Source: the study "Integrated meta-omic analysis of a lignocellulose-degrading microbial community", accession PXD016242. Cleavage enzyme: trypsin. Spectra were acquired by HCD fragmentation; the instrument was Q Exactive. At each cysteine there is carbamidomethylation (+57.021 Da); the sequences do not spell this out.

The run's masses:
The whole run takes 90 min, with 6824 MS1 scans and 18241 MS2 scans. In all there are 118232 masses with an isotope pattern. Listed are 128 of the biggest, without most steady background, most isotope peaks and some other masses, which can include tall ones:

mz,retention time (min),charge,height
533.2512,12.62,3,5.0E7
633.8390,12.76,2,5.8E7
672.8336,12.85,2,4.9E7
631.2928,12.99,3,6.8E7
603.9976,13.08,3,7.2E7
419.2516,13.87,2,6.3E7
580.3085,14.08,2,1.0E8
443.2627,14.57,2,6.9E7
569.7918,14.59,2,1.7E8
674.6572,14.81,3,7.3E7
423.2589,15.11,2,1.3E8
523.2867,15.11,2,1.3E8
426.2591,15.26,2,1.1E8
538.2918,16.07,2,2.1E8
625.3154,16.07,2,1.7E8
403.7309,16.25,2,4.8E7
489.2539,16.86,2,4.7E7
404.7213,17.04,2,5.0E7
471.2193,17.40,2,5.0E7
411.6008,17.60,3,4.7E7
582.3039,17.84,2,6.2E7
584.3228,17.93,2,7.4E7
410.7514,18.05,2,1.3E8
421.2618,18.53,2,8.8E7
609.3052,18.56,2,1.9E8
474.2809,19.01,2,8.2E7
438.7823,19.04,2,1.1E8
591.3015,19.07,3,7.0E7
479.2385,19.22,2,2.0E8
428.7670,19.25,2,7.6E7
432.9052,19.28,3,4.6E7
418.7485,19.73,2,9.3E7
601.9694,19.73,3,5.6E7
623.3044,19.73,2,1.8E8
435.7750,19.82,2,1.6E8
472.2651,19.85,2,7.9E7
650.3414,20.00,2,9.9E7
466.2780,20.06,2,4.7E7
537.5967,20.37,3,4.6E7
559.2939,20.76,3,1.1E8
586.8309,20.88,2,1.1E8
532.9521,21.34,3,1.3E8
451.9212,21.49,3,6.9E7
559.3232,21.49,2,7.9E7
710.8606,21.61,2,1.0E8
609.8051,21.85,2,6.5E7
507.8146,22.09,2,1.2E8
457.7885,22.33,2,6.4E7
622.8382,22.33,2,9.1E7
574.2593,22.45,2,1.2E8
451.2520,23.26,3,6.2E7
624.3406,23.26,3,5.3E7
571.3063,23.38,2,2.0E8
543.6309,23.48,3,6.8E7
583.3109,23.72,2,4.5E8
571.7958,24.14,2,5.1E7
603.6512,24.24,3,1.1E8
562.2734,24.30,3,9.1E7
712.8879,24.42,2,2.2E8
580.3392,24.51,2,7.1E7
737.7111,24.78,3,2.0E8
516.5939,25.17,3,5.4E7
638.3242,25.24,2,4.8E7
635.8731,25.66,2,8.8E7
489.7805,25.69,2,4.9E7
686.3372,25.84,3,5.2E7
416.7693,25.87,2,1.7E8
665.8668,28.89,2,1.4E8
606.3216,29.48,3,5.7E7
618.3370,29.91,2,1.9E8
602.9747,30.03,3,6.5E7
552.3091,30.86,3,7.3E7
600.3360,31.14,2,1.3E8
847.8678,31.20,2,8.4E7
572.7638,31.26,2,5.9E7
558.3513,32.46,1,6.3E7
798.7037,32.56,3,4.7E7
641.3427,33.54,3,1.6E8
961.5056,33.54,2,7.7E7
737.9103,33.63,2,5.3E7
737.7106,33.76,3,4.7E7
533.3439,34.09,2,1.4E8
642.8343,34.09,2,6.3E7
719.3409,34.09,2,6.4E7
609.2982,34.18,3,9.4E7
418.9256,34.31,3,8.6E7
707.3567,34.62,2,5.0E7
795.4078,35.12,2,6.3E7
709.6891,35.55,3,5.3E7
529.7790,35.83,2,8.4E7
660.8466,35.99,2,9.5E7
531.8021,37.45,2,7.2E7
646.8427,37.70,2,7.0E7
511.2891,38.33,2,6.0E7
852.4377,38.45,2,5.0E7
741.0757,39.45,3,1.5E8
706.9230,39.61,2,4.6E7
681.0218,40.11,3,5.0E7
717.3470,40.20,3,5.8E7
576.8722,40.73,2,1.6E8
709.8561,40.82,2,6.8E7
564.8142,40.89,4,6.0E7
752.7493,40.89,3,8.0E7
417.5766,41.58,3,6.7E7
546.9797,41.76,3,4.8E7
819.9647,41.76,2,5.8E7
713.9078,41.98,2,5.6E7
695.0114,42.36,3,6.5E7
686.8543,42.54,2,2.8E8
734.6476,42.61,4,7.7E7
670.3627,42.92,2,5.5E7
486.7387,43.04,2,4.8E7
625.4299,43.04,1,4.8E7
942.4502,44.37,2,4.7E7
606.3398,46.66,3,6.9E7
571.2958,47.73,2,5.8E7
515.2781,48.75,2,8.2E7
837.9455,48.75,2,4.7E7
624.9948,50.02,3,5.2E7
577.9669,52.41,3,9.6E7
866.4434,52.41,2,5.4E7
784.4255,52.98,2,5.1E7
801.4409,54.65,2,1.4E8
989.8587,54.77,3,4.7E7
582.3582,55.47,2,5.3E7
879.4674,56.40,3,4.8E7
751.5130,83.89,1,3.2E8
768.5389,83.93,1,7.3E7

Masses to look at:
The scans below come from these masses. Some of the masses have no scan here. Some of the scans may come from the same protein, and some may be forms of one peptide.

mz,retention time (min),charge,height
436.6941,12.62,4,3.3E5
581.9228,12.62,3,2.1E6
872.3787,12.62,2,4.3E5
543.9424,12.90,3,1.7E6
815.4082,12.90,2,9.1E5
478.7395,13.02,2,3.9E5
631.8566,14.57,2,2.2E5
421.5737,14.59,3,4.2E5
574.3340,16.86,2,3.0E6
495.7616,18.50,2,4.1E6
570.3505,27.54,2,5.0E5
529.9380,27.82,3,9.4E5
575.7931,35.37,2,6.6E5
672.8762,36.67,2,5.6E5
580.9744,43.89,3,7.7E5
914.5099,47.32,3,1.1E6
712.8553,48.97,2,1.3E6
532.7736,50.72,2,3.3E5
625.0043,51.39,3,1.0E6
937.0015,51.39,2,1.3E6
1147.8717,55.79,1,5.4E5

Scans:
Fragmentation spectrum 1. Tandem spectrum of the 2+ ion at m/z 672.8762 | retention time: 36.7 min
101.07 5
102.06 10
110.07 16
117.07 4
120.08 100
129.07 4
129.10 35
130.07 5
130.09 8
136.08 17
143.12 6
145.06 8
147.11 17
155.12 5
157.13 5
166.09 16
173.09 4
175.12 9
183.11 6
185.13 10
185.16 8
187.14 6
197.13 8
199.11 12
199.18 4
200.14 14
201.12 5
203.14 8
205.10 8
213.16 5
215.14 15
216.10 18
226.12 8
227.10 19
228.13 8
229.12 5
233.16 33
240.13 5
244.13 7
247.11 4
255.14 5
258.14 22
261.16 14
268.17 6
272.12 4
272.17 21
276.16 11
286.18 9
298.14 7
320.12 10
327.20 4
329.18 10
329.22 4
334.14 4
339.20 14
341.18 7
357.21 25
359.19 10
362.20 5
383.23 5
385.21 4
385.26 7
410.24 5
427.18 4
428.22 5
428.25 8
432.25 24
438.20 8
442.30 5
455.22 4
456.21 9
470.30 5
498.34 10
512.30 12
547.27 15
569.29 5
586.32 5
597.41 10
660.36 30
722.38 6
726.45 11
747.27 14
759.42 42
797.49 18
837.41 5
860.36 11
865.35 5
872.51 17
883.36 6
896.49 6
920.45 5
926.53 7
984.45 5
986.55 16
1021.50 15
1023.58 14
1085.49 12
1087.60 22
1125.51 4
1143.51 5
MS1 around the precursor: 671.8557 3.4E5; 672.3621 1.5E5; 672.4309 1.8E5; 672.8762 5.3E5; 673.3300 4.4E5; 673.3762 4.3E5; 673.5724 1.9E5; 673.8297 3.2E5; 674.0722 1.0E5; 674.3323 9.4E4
Marked peaks: y(1) 147.11, y(2) 276.16, y(4) 432.25, y(5) 547.27, y(6) 660.36, y(7) 759.42, y(8) 872.51, y(9) 986.55, y(10) 1087.60, b(2) 145.06, b(3) 258.14, b(4) 359.19, b(6) 586.32, y(1)-18 129.10, y(1)-17 130.09, y(3)-18 357.21, b(3)-18 240.13, b(4)-18 341.18, b(5)-18 455.22, b(5)-17 456.21, b(6)-17 569.29, a(2) 117.07, int DGV 272.12, int NLV 327.20, int ITN 329.18, int VLDG 385.21, int TNLV 428.25, Imm-E 102.06
Peptide matches:
1. SGITNLVLDGVEK (prob. 0.99)
From: UDP-N-acetylglucosamine 2-epimerase (non-hydrolyzing) (wecB, L7VRU8, Thermoclostridium stercorarium)

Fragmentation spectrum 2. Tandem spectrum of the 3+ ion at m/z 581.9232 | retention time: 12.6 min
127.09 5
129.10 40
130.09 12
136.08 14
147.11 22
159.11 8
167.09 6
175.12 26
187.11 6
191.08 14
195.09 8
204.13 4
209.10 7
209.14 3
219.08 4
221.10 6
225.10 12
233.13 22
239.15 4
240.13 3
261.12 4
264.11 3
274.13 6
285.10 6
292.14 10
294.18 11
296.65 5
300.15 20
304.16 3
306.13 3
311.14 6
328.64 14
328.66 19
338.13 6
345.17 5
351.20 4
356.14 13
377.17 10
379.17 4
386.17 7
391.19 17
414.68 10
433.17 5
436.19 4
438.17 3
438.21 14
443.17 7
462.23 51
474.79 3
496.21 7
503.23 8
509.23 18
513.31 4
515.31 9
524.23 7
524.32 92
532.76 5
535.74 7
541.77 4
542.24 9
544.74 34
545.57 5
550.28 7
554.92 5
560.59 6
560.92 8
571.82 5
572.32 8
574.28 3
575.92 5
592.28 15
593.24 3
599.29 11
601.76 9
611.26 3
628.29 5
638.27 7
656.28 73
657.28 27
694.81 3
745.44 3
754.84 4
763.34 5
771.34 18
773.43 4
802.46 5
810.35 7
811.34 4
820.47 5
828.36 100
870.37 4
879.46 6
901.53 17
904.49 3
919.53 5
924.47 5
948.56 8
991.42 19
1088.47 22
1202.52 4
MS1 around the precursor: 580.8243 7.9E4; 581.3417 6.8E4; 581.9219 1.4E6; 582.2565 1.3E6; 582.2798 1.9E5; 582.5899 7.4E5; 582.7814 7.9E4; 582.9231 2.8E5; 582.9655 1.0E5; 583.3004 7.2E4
Marked peaks: y(1) 175.12, y(2) 304.16, y(3) 391.19, y(4) 462.23, y(5) 599.29, y(5)^2+ 300.15, y(6)^2+ 328.66, y(7) 771.34, y(7)^2+ 386.17, y(8) 828.36, y(8)^2+ 414.68, y(9) 991.42, y(9)^2+ 496.21, y(10) 1088.47, y(10)^2+ 544.74, y(11) 1202.52, y(11)^2+ 601.76, y(13)^2+ 694.81, y(14)^2+ 763.34, y(14)^3+ 509.23, b(2) 219.08, b(3) 356.14, b(4) 443.17, b(5) 542.24, b(6) 656.28, b(6)^2+ 328.64, b(7)^2+ 377.17, y(8)-18 810.35, y(8)-17 811.34, y(10)-18^2+ 535.74, y(11)-17^2+ 593.24, y(14)-17^2+ 754.84, b(3)-64 292.14, b(3)-18 338.13, b(4)-64 379.17, b(5)-18 524.23, b(6)-64 592.28, b(6)-18 638.27, a(2) 191.08, a(6) 628.29, precursor-64^3+ 560.59, precursor-18^3+ 575.92, int SV-28 159.11, int GH-28 167.09, int SV 187.11, int GH 195.09, int AH 209.10, int HS 225.10, int PY-28 233.13, int PY 261.12, int PYGD 433.17, int HSVN 438.21, Imm-Y 136.08, precursor-64^3+ M+1 560.92
Peptide matches:
1. M[Oxidation]AHSVNPYGDGHASER (prob. 0.99)
From: UDP-N-acetylglucosamine 2-epimerase (non-hydrolyzing) (wecB, L7VRU8, Thermoclostridium stercorarium)

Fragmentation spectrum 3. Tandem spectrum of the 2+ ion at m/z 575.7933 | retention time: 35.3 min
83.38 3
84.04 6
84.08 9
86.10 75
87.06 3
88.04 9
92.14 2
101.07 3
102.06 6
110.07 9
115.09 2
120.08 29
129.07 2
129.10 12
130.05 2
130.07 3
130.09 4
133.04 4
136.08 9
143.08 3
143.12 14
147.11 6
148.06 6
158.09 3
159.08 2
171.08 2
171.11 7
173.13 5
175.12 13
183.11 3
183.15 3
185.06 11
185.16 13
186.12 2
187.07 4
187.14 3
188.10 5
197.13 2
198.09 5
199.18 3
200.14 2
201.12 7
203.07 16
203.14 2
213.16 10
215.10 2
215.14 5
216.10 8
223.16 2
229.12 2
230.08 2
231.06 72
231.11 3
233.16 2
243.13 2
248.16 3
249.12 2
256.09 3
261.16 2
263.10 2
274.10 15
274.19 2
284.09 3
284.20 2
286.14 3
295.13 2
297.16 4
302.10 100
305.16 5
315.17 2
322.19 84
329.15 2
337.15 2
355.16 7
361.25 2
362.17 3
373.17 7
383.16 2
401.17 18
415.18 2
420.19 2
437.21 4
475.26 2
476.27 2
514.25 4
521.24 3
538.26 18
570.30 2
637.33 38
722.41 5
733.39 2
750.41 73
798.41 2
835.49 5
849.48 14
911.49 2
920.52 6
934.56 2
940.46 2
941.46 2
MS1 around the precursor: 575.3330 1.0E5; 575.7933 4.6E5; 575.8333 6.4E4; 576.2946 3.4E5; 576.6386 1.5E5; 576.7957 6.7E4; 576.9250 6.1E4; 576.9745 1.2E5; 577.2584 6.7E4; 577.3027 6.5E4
Marked peaks: y(1) 175.12, y(2) 322.19, y(3) 437.21, y(4) 538.26, y(5) 637.33, y(6) 750.41, y(7) 849.48, y(8) 920.52, b(2) 231.06, b(3) 302.10, b(4) 401.17, b(5) 514.25, y(1)-17 158.09, y(2)-17 305.16, y(3)-17 420.19, y(4)-17 521.24, y(6)-17 733.39, b(3)-18 284.09, b(4)-18 383.16, a(1) 88.04, a(2) 203.07, a(3) 274.10, a(4) 373.17, int AV-28 143.12, int DA-28 159.08, int AV 171.11, int VT-28 173.13, int VT-18 183.11, int VL-28 185.16, int DA 187.07, int VT 201.12, int VL 213.16, int DF 263.10, int AVL 284.20, int DAV 286.14, Imm-L/I 86.10, Imm-F 120.08
Peptide matches:
1. DDAVLVTDFR (prob. 0.99)
From: Peptidase M24 (Cthe_0848, A3DDQ4, Acetivibrio thermocellus)

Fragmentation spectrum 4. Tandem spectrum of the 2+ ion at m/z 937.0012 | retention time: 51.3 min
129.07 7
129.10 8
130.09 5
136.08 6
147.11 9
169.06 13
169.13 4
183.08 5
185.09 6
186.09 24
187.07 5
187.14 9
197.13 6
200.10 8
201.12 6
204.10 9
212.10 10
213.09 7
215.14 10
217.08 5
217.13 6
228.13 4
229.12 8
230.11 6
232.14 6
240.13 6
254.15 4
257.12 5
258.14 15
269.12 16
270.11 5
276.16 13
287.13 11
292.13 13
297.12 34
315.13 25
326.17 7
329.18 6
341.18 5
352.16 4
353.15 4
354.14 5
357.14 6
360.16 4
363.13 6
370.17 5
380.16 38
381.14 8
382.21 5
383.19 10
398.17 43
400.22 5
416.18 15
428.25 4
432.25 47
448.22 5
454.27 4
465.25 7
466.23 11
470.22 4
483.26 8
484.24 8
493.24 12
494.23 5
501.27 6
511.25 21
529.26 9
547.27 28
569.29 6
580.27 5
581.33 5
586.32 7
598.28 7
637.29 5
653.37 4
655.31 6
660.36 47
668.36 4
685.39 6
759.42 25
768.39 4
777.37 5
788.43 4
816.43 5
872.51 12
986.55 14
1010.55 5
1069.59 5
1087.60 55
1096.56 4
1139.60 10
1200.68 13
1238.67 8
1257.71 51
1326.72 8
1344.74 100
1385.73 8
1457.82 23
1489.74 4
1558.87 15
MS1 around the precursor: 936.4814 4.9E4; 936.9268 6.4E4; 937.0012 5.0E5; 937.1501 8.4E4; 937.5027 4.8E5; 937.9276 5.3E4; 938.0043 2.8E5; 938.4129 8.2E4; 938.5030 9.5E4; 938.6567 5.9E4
Against scan 1, the neutral mass is about 528.25 Da heavier. Shared peaks include that scan's y(2), y(4), y(5), y(6), y(7), y(8), y(9) and y(10).
Marked peaks: y(1) 147.11, y(2) 276.16, y(4) 432.25, y(5) 547.27, y(6) 660.36, y(7) 759.42, y(8) 872.51, y(9) 986.55, y(10) 1087.60, y(11) 1200.68, y(12) 1257.71, y(13) 1344.74, y(14) 1457.82, y(15) 1558.87, b(2) 187.07, b(3) 315.13, b(4) 416.18, b(5) 529.26, b(13) 1326.72, y(1)-18 129.10, y(1)-17 130.09, y(2)-18 258.14, y(10)-18 1069.59, b(2)-18 169.06, b(3)-18 297.12, b(4)-18 398.17, b(5)-18 511.25, b(6)-18 598.28, b(7)-18 655.31, b(8)-18 768.39, b(11)-18 1096.56, a(3) 287.13, a(5) 501.27, int GQ 186.09, int TL-28 187.14, int TL-18 197.13, int LS 201.12, int QT-18 212.10, int TL 215.14, int NL 228.13, int LD 229.12, int QT 230.11, int ITN 329.18, int GQTL 400.22, int TNLV 428.25
Peptide matches:
1. EGQTLSGITNLVLDGVEK (prob. 0.99)
From: UDP-N-acetylglucosamine 2-epimerase (non-hydrolyzing) (wecB, L7VRU8, Thermoclostridium stercorarium)

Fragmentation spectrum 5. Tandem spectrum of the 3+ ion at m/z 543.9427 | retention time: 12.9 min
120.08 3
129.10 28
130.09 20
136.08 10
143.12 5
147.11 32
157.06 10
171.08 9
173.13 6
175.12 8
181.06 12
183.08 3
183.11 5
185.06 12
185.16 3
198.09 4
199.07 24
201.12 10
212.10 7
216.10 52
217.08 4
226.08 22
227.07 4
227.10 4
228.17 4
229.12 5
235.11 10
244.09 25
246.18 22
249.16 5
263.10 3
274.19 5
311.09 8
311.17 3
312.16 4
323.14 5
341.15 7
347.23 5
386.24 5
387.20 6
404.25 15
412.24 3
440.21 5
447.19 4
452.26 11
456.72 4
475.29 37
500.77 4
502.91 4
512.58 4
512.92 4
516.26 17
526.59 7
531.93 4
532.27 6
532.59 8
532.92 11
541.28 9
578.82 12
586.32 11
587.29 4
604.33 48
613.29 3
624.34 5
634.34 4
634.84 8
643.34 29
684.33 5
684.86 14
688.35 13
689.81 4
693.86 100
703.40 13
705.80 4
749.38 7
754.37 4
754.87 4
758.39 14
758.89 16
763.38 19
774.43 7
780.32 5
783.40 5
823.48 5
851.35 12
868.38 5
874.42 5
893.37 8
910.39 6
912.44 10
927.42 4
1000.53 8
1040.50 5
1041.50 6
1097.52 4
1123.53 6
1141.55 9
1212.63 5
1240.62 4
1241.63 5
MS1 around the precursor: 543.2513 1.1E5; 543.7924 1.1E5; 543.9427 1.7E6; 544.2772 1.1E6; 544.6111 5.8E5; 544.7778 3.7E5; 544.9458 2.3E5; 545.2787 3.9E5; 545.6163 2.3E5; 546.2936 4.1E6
Marked peaks: y(1) 147.11, y(2) 246.18, y(3) 347.23, y(4) 404.25, y(5) 475.29, y(6) 604.33, y(7) 703.40, y(8) 774.43, y(10) 1000.53, y(10)^2+ 500.77, y(11)^2+ 578.82, y(12)^2+ 643.34, y(13)^2+ 693.86, y(14)^2+ 758.39, b(2) 244.09, b(8) 927.42, y(1)-18 129.10, y(1)-17 130.09, y(2)-18 228.17, y(4)-18 386.24, y(6)-18 586.32, y(12)-18^2+ 634.34, y(13)-18^2+ 684.86, y(14)-18^2+ 749.38, b(2)-18 226.08, b(2)-17 227.07, b(8)-17 910.39, a(2) 216.10, int TV-28 173.13, int TV-18 183.11, int TV 201.12, int PE 227.10, int VE 229.12, int TER 387.20, y(14)^2+ M+1 758.89
Peptide matches:
1. NETERPEAVEAGTVK (prob. 0.99)
From: UDP-N-acetylglucosamine 2-epimerase (non-hydrolyzing) (wecB, L7VRU8, Thermoclostridium stercorarium)

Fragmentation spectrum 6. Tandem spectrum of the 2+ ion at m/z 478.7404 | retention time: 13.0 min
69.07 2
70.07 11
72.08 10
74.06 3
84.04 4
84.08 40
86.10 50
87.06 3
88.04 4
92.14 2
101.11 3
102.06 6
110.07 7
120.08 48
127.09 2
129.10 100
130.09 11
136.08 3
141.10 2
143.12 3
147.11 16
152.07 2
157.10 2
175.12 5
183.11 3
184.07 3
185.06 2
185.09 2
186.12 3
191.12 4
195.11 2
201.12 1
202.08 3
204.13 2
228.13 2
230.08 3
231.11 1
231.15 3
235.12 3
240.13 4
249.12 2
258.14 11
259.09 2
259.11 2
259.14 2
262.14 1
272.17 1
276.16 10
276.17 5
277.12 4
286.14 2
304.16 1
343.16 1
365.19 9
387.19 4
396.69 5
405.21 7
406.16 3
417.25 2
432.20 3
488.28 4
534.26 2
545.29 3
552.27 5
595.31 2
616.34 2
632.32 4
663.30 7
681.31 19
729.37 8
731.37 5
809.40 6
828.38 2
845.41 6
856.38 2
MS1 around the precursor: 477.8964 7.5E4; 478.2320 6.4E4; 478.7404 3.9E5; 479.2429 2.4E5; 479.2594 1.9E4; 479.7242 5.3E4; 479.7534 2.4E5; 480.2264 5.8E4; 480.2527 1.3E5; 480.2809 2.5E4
Marked peaks: y(1) 147.11, y(2) 276.16, y(4) 552.27, y(5) 681.31, y(6) 809.40, b(2) 276.17, y(1)-18 129.10, y(1)-17 130.09, y(2)-18 258.14, y(3)-18 387.19, y(4)-18 534.26, y(5)-18 663.30, y(6)-17^2+ 396.69, b(2)-17 259.14, int EFE 406.16, Imm-E-18 84.04, Imm-K-17 84.08, Imm-K 101.11, Imm-E 102.06, Imm-F 120.08
Peptide matches:
1. FKEFEEK (prob. 0.98)
From: Peptidase M24 (Cthe_0848, A3DDQ4, Acetivibrio thermocellus)

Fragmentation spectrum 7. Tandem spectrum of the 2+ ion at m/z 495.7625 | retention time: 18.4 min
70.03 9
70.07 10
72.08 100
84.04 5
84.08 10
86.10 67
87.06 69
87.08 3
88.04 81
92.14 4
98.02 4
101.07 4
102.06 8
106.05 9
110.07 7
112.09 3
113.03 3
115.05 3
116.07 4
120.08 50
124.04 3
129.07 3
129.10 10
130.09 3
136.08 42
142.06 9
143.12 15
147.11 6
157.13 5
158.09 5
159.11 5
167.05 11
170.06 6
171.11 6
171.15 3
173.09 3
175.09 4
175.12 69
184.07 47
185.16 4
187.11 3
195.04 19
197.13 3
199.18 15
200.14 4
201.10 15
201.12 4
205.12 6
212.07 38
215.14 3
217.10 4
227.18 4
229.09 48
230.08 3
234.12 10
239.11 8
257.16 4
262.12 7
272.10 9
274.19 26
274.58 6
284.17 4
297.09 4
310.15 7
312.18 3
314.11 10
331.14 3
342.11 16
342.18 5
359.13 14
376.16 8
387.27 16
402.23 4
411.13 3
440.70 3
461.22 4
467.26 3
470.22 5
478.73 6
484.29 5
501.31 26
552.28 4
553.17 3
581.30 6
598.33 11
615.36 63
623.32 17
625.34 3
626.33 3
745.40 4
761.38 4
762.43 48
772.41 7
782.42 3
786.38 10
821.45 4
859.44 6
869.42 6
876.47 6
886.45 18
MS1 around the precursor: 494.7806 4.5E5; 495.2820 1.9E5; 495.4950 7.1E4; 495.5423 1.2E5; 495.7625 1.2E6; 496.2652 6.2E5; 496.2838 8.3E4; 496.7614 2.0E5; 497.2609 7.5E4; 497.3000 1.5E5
Marked peaks: y(1) 175.12, y(2) 274.19, y(3) 387.27, y(4) 501.31, y(5) 615.36, y(6) 762.43, y(7) 876.47, b(2) 229.09, b(3) 376.16, y(1)-17 158.09, y(2)-17 257.16, y(4)-17 484.29, y(5)-17 598.33, y(6)-17 745.40, y(7)-17 859.44, b(2)-17 212.07, b(3)-17 359.13, a(1) 87.06, a(2) 201.10, int NF-28 234.12, int NF 262.12, int NNL 342.18, Imm-V 72.08, Imm-L/I 86.10, Imm-R-17 112.09, Imm-F 120.08
Peptide matches:
1. NNFNNLVR (prob. 0.99)
From: UDP-N-acetylglucosamine 2-epimerase (non-hydrolyzing) (wecB, L7VRU8, Thermoclostridium stercorarium)

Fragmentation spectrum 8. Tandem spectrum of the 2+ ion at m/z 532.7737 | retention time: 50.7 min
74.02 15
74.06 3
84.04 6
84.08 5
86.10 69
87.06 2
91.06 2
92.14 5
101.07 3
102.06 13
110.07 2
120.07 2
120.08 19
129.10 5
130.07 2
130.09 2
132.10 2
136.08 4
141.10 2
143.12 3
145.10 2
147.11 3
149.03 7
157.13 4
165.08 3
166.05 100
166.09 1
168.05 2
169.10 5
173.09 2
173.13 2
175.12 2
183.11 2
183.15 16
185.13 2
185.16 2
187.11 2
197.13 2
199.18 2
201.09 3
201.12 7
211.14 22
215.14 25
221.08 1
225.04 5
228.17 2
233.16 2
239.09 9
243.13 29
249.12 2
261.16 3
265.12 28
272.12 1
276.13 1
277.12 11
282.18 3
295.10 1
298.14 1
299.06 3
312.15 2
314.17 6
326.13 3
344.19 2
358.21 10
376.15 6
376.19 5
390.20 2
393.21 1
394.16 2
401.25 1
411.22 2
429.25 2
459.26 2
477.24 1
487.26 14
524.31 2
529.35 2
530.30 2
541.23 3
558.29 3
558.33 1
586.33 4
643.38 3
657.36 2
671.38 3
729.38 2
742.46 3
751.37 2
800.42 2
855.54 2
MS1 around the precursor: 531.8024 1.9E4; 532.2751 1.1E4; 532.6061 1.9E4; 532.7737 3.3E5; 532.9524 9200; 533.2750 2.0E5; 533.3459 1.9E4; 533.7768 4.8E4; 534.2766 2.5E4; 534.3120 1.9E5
Marked peaks: y(1) 166.05, y(2) 265.12, y(3) 394.16, y(4) 541.23, y(6) 751.37, b(2) 243.13, b(3) 314.17, b(4) 411.22, b(5) 524.31, b(6) 671.38, b(7) 800.42, y(2)-64 201.12, y(3)-18 376.15, y(4)-64 477.24, b(4)-18 393.21, a(2) 215.14, a(6) 643.38, int AP-28 141.10, int AP 169.10, int EA-28 173.09, int PL-28 183.15, int EA 201.09, int PL 211.14, int LF-28 233.16, int FE-28 249.12, int LF 261.16, int FE 277.12, int APL 282.18, int EAP 298.14, int PLF 358.21, int FEV 376.19, int LFE 390.20, int APLF 429.25, int PLFE 487.26, int PLFEV 586.33, Imm-E-18 84.04, Imm-L/I 86.10, Imm-E 102.06, Imm-F 120.08
Peptide matches:
1. LEAPLFEVM[Oxidation] (prob. 0.99)
From: Peptidase M24 (Cthe_0848, A3DDQ4, Acetivibrio thermocellus)

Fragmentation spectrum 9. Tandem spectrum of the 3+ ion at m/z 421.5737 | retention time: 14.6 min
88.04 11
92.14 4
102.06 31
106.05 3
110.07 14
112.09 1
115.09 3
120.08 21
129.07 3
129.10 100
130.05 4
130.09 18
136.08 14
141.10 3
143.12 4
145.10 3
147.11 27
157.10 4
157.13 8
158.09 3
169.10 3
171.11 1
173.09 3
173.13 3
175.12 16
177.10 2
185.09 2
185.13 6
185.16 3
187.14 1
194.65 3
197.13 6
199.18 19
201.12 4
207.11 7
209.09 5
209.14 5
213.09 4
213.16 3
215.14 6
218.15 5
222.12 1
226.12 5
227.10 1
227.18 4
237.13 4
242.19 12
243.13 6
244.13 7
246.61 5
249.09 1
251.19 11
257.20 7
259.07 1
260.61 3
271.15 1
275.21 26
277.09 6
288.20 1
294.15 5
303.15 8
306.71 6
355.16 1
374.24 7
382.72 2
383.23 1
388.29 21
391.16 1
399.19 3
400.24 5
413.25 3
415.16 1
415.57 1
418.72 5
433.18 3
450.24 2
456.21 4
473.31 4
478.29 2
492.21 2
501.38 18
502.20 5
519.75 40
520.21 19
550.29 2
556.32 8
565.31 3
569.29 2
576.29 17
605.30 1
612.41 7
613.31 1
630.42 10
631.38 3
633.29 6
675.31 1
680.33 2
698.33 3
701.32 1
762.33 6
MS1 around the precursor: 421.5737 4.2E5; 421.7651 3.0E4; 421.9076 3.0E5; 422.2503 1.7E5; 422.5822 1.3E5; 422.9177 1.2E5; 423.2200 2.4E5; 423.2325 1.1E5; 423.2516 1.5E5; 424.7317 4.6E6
Marked peaks: y(1) 147.11, y(2) 275.21, y(3) 388.29, y(3)^2+ 194.65, y(4) 501.38, y(4)^2+ 251.19, y(5) 630.42, y(9)^3+ 383.23, b(2) 244.13, b(3) 391.16, b(4) 520.21, b(4)^2+ 260.61, b(5) 633.29, b(6) 762.33, y(1)-18 129.10, y(1)-17 130.09, y(2)-18 257.20, y(5)-18 612.41, y(5)-18^2+ 306.71, b(2)-18 226.12, b(2)-17 227.10, b(4)-64 456.21, b(4)-18 502.20, b(5)-64 569.29, b(6)-64 698.33, b(9)-17^2+ 550.29, a(1) 88.04, a(4) 492.21, a(5) 605.30, precursor-64^3+ 400.24, precursor-18^3+ 415.57, Imm-E 102.06
Peptide matches:
1. DKM[Oxidation]ELEIIKK (prob. 0.99)
From: Peptidase M24 (Cthe_0848, A3DDQ4, Acetivibrio thermocellus)

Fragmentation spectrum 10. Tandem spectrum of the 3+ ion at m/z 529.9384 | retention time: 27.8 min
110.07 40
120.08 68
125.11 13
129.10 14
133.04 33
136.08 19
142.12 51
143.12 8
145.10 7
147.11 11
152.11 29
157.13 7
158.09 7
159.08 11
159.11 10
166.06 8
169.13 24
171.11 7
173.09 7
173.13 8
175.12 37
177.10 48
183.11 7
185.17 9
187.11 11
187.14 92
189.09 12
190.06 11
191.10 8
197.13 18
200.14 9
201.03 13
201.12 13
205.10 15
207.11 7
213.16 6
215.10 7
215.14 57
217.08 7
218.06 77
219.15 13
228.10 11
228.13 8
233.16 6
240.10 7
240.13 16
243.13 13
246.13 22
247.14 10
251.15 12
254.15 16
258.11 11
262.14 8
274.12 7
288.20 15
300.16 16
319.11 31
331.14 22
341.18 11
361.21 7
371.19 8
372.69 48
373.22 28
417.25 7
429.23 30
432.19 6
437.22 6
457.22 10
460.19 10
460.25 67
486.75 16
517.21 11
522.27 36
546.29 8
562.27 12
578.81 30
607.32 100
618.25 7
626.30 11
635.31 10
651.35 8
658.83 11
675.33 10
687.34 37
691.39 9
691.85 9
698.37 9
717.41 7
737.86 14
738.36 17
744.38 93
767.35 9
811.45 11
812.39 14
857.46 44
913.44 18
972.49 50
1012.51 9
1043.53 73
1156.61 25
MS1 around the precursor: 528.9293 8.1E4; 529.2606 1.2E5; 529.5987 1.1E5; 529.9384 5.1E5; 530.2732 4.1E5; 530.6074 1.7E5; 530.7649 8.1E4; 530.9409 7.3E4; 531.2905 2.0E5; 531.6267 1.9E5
Marked peaks: y(1) 175.12, y(3) 373.22, y(4) 460.25, y(5) 607.32, y(6) 744.38, y(6)^2+ 372.69, y(7) 857.46, y(7)^2+ 429.23, y(8) 972.49, y(8)^2+ 486.75, y(9) 1043.53, y(9)^2+ 522.27, y(10) 1156.61, y(10)^2+ 578.81, y(11)^2+ 658.83, y(12)^2+ 687.34, y(13)^2+ 737.86, b(2) 215.14, b(4) 432.19, y(1)-17 158.09, b(2)-18 197.13, b(3)-18 254.15, a(2) 187.14, int TG 159.08, int GC-28 190.06, int GC 218.06, int CI-28 246.13, int IH 251.15, int CI 274.12, int IAD 300.16, int TGC 319.11, int GCI 331.14, int ADIH 437.22, int CIAD 460.19, Imm-H 110.07, Imm-F 120.08, Imm-C(cam) 133.04, y(13)^2+ M+1 738.36
Peptide matches:
1. LTGCIADIHFSPTR (prob. 0.99)
From: UDP-N-acetylglucosamine 2-epimerase (non-hydrolyzing) (wecB, L7VRU8, Thermoclostridium stercorarium)

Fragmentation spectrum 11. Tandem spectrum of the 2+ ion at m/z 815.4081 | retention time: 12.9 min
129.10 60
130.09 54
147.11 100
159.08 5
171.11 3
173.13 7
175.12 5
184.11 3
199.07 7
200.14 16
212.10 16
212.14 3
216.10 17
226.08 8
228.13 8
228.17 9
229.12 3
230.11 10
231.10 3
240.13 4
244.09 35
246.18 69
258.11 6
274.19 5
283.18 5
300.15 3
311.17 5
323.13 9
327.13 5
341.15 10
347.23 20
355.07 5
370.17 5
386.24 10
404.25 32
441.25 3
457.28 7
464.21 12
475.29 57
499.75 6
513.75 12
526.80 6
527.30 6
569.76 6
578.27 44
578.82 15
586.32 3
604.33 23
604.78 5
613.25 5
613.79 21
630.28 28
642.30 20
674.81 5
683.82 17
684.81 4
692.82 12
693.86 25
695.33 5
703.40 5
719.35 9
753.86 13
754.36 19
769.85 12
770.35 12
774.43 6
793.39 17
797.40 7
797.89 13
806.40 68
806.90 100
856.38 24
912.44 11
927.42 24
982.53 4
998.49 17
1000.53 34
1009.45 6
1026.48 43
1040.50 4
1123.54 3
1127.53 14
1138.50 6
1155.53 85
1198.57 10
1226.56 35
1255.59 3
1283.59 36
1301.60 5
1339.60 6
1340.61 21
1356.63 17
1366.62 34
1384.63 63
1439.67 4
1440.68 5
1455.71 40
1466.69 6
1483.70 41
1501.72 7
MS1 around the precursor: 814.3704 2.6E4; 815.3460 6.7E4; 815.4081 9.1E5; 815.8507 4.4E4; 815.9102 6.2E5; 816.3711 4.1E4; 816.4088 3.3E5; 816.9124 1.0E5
The same neutral mass as scan 5, in a different charge state and at about the same time. Recurring here: that scan's y(4), y(5), y(6), y(7), y(8), y(10), y(11)^2+ and y(13)^2+.
Marked peaks: y(1) 147.11, y(2) 246.18, y(3) 347.23, y(4) 404.25, y(5) 475.29, y(6) 604.33, y(7) 703.40, y(8) 774.43, y(10) 1000.53, y(11)^2+ 578.82, y(13)^2+ 693.86, b(2) 244.09, b(5) 630.28, b(7) 856.38, b(8) 927.42, b(8)^2+ 464.21, b(9) 1026.48, b(9)^2+ 513.75, b(10) 1155.53, b(10)^2+ 578.27, b(11) 1226.56, b(11)^2+ 613.79, b(12) 1283.59, b(12)^2+ 642.30, b(13) 1384.63, b(13)^2+ 692.82, b(14) 1483.70, y(1)-18 129.10, y(1)-17 130.09, y(2)-18 228.17, y(4)-18 386.24, y(5)-18 457.28, y(6)-18 586.32, y(10)-18 982.53, b(2)-18 226.08, b(3)-18 327.13, b(5)-17 613.25, b(9)-17 1009.45, b(10)-17 1138.50, b(10)-17^2+ 569.76, b(11)-18^2+ 604.78, b(13)-18 1366.62, b(13)-18^2+ 683.82, b(14)-17 1466.69, a(2) 216.10, a(9) 998.49, a(10) 1127.53, a(11) 1198.57, a(12) 1255.59, a(13) 1356.63, a(14) 1455.71, precursor-18^2+ 806.40, precursor-17^2+ 806.90, int GT 159.08, int AV 171.11, int AGT-18 212.10, int VE 229.12, int AGT 230.11, int ET 231.10, int EAG 258.11, int EAV 300.15
Peptide matches:
1. NETERPEAVEAGTVK (prob. 0.99)
From: UDP-N-acetylglucosamine 2-epimerase (non-hydrolyzing) (wecB, L7VRU8, Thermoclostridium stercorarium)

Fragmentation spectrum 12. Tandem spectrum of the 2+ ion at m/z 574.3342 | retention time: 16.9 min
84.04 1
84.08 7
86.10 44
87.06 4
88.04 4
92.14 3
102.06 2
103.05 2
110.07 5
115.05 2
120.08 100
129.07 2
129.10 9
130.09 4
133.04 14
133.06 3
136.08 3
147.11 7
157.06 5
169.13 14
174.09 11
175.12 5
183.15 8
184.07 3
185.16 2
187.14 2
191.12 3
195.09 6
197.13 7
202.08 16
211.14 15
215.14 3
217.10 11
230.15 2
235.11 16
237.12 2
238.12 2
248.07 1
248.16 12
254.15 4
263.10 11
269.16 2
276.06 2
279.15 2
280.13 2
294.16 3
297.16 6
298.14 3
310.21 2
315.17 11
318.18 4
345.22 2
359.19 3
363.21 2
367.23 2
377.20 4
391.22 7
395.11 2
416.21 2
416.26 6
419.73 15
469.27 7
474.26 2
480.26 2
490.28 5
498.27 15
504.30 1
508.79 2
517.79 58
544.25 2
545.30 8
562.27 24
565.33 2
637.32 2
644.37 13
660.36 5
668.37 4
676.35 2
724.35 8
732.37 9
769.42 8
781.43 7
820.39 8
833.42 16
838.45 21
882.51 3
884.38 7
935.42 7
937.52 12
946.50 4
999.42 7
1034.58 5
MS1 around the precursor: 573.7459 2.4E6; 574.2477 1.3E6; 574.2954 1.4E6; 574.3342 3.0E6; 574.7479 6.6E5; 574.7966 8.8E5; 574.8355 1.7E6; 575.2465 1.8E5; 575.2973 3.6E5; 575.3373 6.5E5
Marked peaks: y(1) 175.12, y(3) 345.22, y(4) 416.26, y(5) 545.30, y(6) 644.37, y(7) 781.43, y(7)^2+ 391.22, y(8) 838.45, y(8)^2+ 419.73, y(9) 937.52, y(9)^2+ 469.27, y(10) 1034.58, y(10)^2+ 517.79, b(2) 211.14, b(3) 310.21, b(4) 367.23, b(5) 504.30, y(10)-18^2+ 508.79, a(2) 183.15, precursor-18^2+ 565.33, int PVG 254.15, int VGH 294.16, Imm-E-18 84.04, Imm-L/I 86.10, Imm-E 102.06, Imm-H 110.07
Peptide matches:
1. IPVGHVEAGLR (prob. 0.99)
From: UDP-N-acetylglucosamine 2-epimerase (non-hydrolyzing) (wecB, L7VRU8, Thermoclostridium stercorarium)
Probable co-eluting peptide: NSLTGLPM[Oxidation]GGGK, charge 2, m/z 574.29; its peaks: y(1) 147.11, b(2) 202.08, b(3) 315.17, y(4) 318.18, b(4) 416.21, y(6) 562.27, y(8) 732.37, y(9) 833.42, y(10) 946.50

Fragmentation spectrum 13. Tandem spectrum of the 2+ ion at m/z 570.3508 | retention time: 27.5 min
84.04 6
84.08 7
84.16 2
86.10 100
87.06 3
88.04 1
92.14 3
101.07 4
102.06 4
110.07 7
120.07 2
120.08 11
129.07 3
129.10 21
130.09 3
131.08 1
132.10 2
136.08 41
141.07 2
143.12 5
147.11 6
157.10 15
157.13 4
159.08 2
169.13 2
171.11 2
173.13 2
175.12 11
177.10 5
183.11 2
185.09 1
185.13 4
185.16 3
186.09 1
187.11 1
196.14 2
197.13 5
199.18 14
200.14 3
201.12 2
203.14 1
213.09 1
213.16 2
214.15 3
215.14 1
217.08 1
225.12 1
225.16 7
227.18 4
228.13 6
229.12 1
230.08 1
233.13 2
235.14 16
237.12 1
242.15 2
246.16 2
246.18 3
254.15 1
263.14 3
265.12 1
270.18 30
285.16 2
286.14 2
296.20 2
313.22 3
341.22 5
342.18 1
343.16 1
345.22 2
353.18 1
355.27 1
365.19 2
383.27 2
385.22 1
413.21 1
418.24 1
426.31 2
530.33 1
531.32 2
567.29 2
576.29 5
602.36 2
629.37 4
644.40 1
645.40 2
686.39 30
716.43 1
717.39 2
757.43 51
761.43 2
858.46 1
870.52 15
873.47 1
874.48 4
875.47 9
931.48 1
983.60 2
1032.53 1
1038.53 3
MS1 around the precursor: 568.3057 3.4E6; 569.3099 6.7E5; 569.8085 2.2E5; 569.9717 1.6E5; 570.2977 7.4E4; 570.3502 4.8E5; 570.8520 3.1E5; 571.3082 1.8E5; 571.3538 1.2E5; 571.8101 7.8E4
Marked peaks: y(1) 175.12, y(2) 246.16, y(3) 345.22, y(6) 629.37, y(7) 686.39, y(8) 757.43, y(9) 870.52, y(10) 983.60, b(2) 157.10, b(3) 270.18, b(4) 383.27, a(2) 129.10, a(4) 355.27, int AG-28 101.07, int AG 129.07, int VA-28 143.12, int IA-28 157.13, int VA 171.11, int IA 185.13, int VL-28 185.16, int AGG 186.09, int LI-28 199.18, int NI-28 200.14, int VL 213.16, int LI 227.18, int NI 228.13, int IAG 242.15, int GNI 285.16, int GGNI 342.18, Imm-L/I 86.10, Imm-N 87.06
Peptide matches:
1. GVLIAGGNIVAR (prob. 0.99)
From: Flagellar Assembly Protein A N-terminal region domain-containing protein (Cst_c07250, L7VMP2, Thermoclostridium stercorarium)

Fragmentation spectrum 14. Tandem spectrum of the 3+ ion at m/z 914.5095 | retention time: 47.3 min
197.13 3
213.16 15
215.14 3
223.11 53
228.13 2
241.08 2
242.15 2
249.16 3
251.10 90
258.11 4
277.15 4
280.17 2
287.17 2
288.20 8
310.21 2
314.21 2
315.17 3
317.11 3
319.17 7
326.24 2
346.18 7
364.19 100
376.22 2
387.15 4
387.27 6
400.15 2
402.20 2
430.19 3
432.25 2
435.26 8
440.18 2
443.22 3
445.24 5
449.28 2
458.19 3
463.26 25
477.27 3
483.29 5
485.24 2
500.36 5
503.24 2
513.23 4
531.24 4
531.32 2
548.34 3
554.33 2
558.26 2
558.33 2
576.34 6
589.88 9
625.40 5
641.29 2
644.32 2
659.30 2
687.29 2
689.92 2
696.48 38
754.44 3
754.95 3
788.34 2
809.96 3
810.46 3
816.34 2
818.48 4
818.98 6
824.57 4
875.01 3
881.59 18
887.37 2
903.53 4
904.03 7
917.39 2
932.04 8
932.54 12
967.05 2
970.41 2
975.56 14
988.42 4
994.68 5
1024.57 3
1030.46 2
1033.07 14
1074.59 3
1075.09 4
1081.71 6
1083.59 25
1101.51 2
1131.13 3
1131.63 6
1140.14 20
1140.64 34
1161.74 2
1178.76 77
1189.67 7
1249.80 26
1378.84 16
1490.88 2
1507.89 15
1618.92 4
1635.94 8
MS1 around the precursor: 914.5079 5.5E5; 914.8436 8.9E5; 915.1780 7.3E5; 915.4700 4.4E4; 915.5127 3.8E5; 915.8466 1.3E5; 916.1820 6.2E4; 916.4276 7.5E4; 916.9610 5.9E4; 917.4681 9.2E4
Marked peaks: y(2) 288.20, y(3) 387.27, y(4) 500.36, y(6) 696.48, y(7) 824.57, y(8) 881.59, y(9) 994.68, y(10) 1081.71, y(11) 1178.76, y(11)^2+ 589.88, y(12) 1249.80, y(12)^2+ 625.40, y(13) 1378.84, y(13)^2+ 689.92, y(14) 1507.89, y(14)^2+ 754.44, y(15) 1635.94, y(15)^2+ 818.48, y(16)^2+ 875.01, y(17)^2+ 903.53, y(18)^2+ 932.04, y(19)^2+ 975.56, y(20)^2+ 1033.07, y(21)^2+ 1083.59, y(22)^2+ 1140.14, y(23)^2+ 1189.67, b(2) 251.10, b(3) 364.19, b(4) 463.26, b(5) 576.34, y(11)-17 1161.74, y(15)-17 1618.92, y(15)-17^2+ 809.96, y(19)-17^2+ 967.05, y(21)-18^2+ 1074.59, y(21)-17^2+ 1075.09, y(22)-18^2+ 1131.13, y(22)-17^2+ 1131.63, b(3)-18 346.18, b(4)-18 445.24, b(5)-18 558.33, a(2) 223.11, a(4) 435.26, a(5) 548.34, int PV 197.13, int LV 213.16, int LT 215.14, int GGL 228.13, int LQ 242.15, int YL-28 249.16, int QE 258.11, int YL 277.15, int PVL 310.21, int VLT 314.21, int SGGL 315.17, int DSGG 317.11, int LVL 326.24, int YLV 376.22, int QEE 387.15, int QEEA 458.19, int PSLGK 483.29, y(14)^2+ M+1 754.95, y(15)-17^2+ M+1 810.46, y(15)^2+ M+1 818.98, y(17)^2+ M+1 904.03, y(18)^2+ M+1 932.54, y(22)^2+ M+1 1140.64
Peptide matches:
1. SYLVLTDSGGLQEEAPSLGKPVLVLR (prob. 0.99)
From: UDP-N-acetylglucosamine 2-epimerase (non-hydrolyzing) (wecB, L7VRU8, Thermoclostridium stercorarium)

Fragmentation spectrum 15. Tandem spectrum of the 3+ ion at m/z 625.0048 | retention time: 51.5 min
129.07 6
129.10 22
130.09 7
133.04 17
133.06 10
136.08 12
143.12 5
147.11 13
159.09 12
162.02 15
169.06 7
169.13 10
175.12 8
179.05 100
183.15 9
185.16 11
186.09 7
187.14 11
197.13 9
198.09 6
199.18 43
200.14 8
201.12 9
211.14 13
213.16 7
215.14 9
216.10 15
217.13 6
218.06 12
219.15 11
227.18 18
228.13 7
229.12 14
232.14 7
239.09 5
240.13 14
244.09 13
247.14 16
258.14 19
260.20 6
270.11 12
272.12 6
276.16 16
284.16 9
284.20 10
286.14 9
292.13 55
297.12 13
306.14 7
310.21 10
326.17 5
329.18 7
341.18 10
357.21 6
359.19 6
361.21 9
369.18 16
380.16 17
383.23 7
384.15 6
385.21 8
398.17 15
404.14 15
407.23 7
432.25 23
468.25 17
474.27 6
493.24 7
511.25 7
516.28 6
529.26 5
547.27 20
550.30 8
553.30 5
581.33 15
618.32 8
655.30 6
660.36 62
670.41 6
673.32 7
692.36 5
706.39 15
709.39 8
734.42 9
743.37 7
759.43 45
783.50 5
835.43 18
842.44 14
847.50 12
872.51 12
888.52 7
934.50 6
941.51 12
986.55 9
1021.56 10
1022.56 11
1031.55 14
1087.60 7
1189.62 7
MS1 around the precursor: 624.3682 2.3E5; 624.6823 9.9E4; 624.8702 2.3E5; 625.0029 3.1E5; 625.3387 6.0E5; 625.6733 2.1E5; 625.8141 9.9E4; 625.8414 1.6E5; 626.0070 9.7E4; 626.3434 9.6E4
The same neutral mass as scan 4, at another charge and at about the same time. Shared peaks include that scan's y(2), y(4), y(5), y(6), y(7), y(8), y(9) and y(10).
Marked peaks: y(1) 147.11, y(2) 276.16, y(4) 432.25, y(5) 547.27, y(6) 660.36, y(7) 759.43, y(8) 872.51, y(9) 986.55, y(10) 1087.60, b(5) 529.26, b(7) 673.32, y(1)-18 129.10, y(1)-17 130.09, y(2)-18 258.14, y(3)-18 357.21, b(2)-18 169.06, b(3)-18 297.12, b(4)-18 398.17, b(5)-18 511.25, b(7)-18 655.30, int DGV 272.12, int LDG 286.14, int ITN 329.18, int TLSG 359.19, int VLDG 385.21
Peptide matches:
1. EGQTLSGITNLVLDGVEK (prob. 0.99)
From: UDP-N-acetylglucosamine 2-epimerase (non-hydrolyzing) (wecB, L7VRU8, Thermoclostridium stercorarium)

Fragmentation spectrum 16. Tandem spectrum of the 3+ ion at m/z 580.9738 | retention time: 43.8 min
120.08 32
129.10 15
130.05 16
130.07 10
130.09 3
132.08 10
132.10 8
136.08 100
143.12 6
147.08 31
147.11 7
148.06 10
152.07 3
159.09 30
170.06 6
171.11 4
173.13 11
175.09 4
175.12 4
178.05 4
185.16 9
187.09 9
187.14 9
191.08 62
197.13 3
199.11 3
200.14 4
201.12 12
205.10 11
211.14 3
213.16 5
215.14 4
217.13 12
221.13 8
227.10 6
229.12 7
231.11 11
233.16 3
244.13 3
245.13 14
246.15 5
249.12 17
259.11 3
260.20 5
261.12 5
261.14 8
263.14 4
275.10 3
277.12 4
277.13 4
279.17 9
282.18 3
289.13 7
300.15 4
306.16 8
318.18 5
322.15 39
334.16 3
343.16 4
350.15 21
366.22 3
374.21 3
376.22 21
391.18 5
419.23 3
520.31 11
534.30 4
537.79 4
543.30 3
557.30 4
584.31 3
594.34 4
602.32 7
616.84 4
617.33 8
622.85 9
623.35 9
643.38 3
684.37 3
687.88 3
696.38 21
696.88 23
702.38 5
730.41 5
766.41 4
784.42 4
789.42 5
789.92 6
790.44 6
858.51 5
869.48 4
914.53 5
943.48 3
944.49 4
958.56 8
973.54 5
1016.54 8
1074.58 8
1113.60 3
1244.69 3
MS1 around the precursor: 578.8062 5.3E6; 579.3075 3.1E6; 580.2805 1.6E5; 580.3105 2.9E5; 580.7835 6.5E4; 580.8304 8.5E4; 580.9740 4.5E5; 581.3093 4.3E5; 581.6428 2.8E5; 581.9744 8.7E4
Marked peaks: y(1) 132.10, y(2) 279.17, y(3) 376.22, y(5) 602.32, y(6) 730.41, y(7) 858.51, y(8) 973.54, y(9) 1074.58, y(9)^2+ 537.79, y(10)^2+ 594.34, y(11) 1244.69, y(11)^2+ 622.85, y(12)^2+ 696.38, y(13)^2+ 789.42, b(2) 350.15, y(5)-18 584.31, a(2) 322.15, int FGL 318.18, int WFG 391.18, int FGLT 419.23, Imm-F 120.08, Imm-Y 136.08, Imm-W 159.09, y(11)^2+ M+1 623.35, y(12)^2+ M+1 696.88, y(13)^2+ M+1 789.92
Peptide matches:
1. YWFGLTDKKPEPFI (prob. 0.99)
From: UDP-N-acetylglucosamine 2-epimerase (non-hydrolyzing) (wecB, L7VRU8, Thermoclostridium stercorarium)

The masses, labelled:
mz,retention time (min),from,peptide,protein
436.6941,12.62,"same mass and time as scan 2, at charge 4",M[Oxidation]AHSVNPYGDGHASER,wecB
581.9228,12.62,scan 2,M[Oxidation]AHSVNPYGDGHASER,wecB
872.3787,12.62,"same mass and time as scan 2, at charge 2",M[Oxidation]AHSVNPYGDGHASER,wecB
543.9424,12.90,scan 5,NETERPEAVEAGTVK,wecB
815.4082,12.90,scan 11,NETERPEAVEAGTVK,wecB
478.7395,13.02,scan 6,FKEFEEK,Peptidase M24 (A3DDQ4)
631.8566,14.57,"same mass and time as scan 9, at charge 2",DKM[Oxidation]ELEIIKK,Peptidase M24 (A3DDQ4)
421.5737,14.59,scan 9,DKM[Oxidation]ELEIIKK,Peptidase M24 (A3DDQ4)
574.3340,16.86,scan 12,IPVGHVEAGLR,wecB
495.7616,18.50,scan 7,NNFNNLVR,wecB
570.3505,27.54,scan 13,GVLIAGGNIVAR,Flagellar Assembly Protein A N-terminal region domain-containing protein (L7VMP2)
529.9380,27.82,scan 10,LTGCIADIHFSPTR,wecB
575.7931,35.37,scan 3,DDAVLVTDFR,Peptidase M24 (A3DDQ4)
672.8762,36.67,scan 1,SGITNLVLDGVEK,wecB
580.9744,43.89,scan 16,YWFGLTDKKPEPFI,wecB
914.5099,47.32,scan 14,SYLVLTDSGGLQEEAPSLGKPVLVLR,wecB
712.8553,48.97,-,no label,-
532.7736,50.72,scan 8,LEAPLFEVM[Oxidation],Peptidase M24 (A3DDQ4)
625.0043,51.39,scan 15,EGQTLSGITNLVLDGVEK,wecB
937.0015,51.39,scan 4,EGQTLSGITNLVLDGVEK,wecB
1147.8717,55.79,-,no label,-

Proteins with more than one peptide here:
- Scans 1, 2, 4, 5, 7, 10, 11, 12, 14, 15 and 16: 9 peptides of UDP-N-acetylglucosamine 2-epimerase (non-hydrolyzing) (wecB, L7VRU8, Thermoclostridium stercorarium). These scans cover residues 66-83, 114-124, 140-161, 282-322, 348-363 and 370-383 of its 383 residues.
- Scans 3, 6, 8 and 9: 4 peptides of Peptidase M24 (Cthe_0848, A3DDQ4, Acetivibrio thermocellus). These scans cover residues 50-59, 66-74, 108-114 and 135-144 of its 359 residues.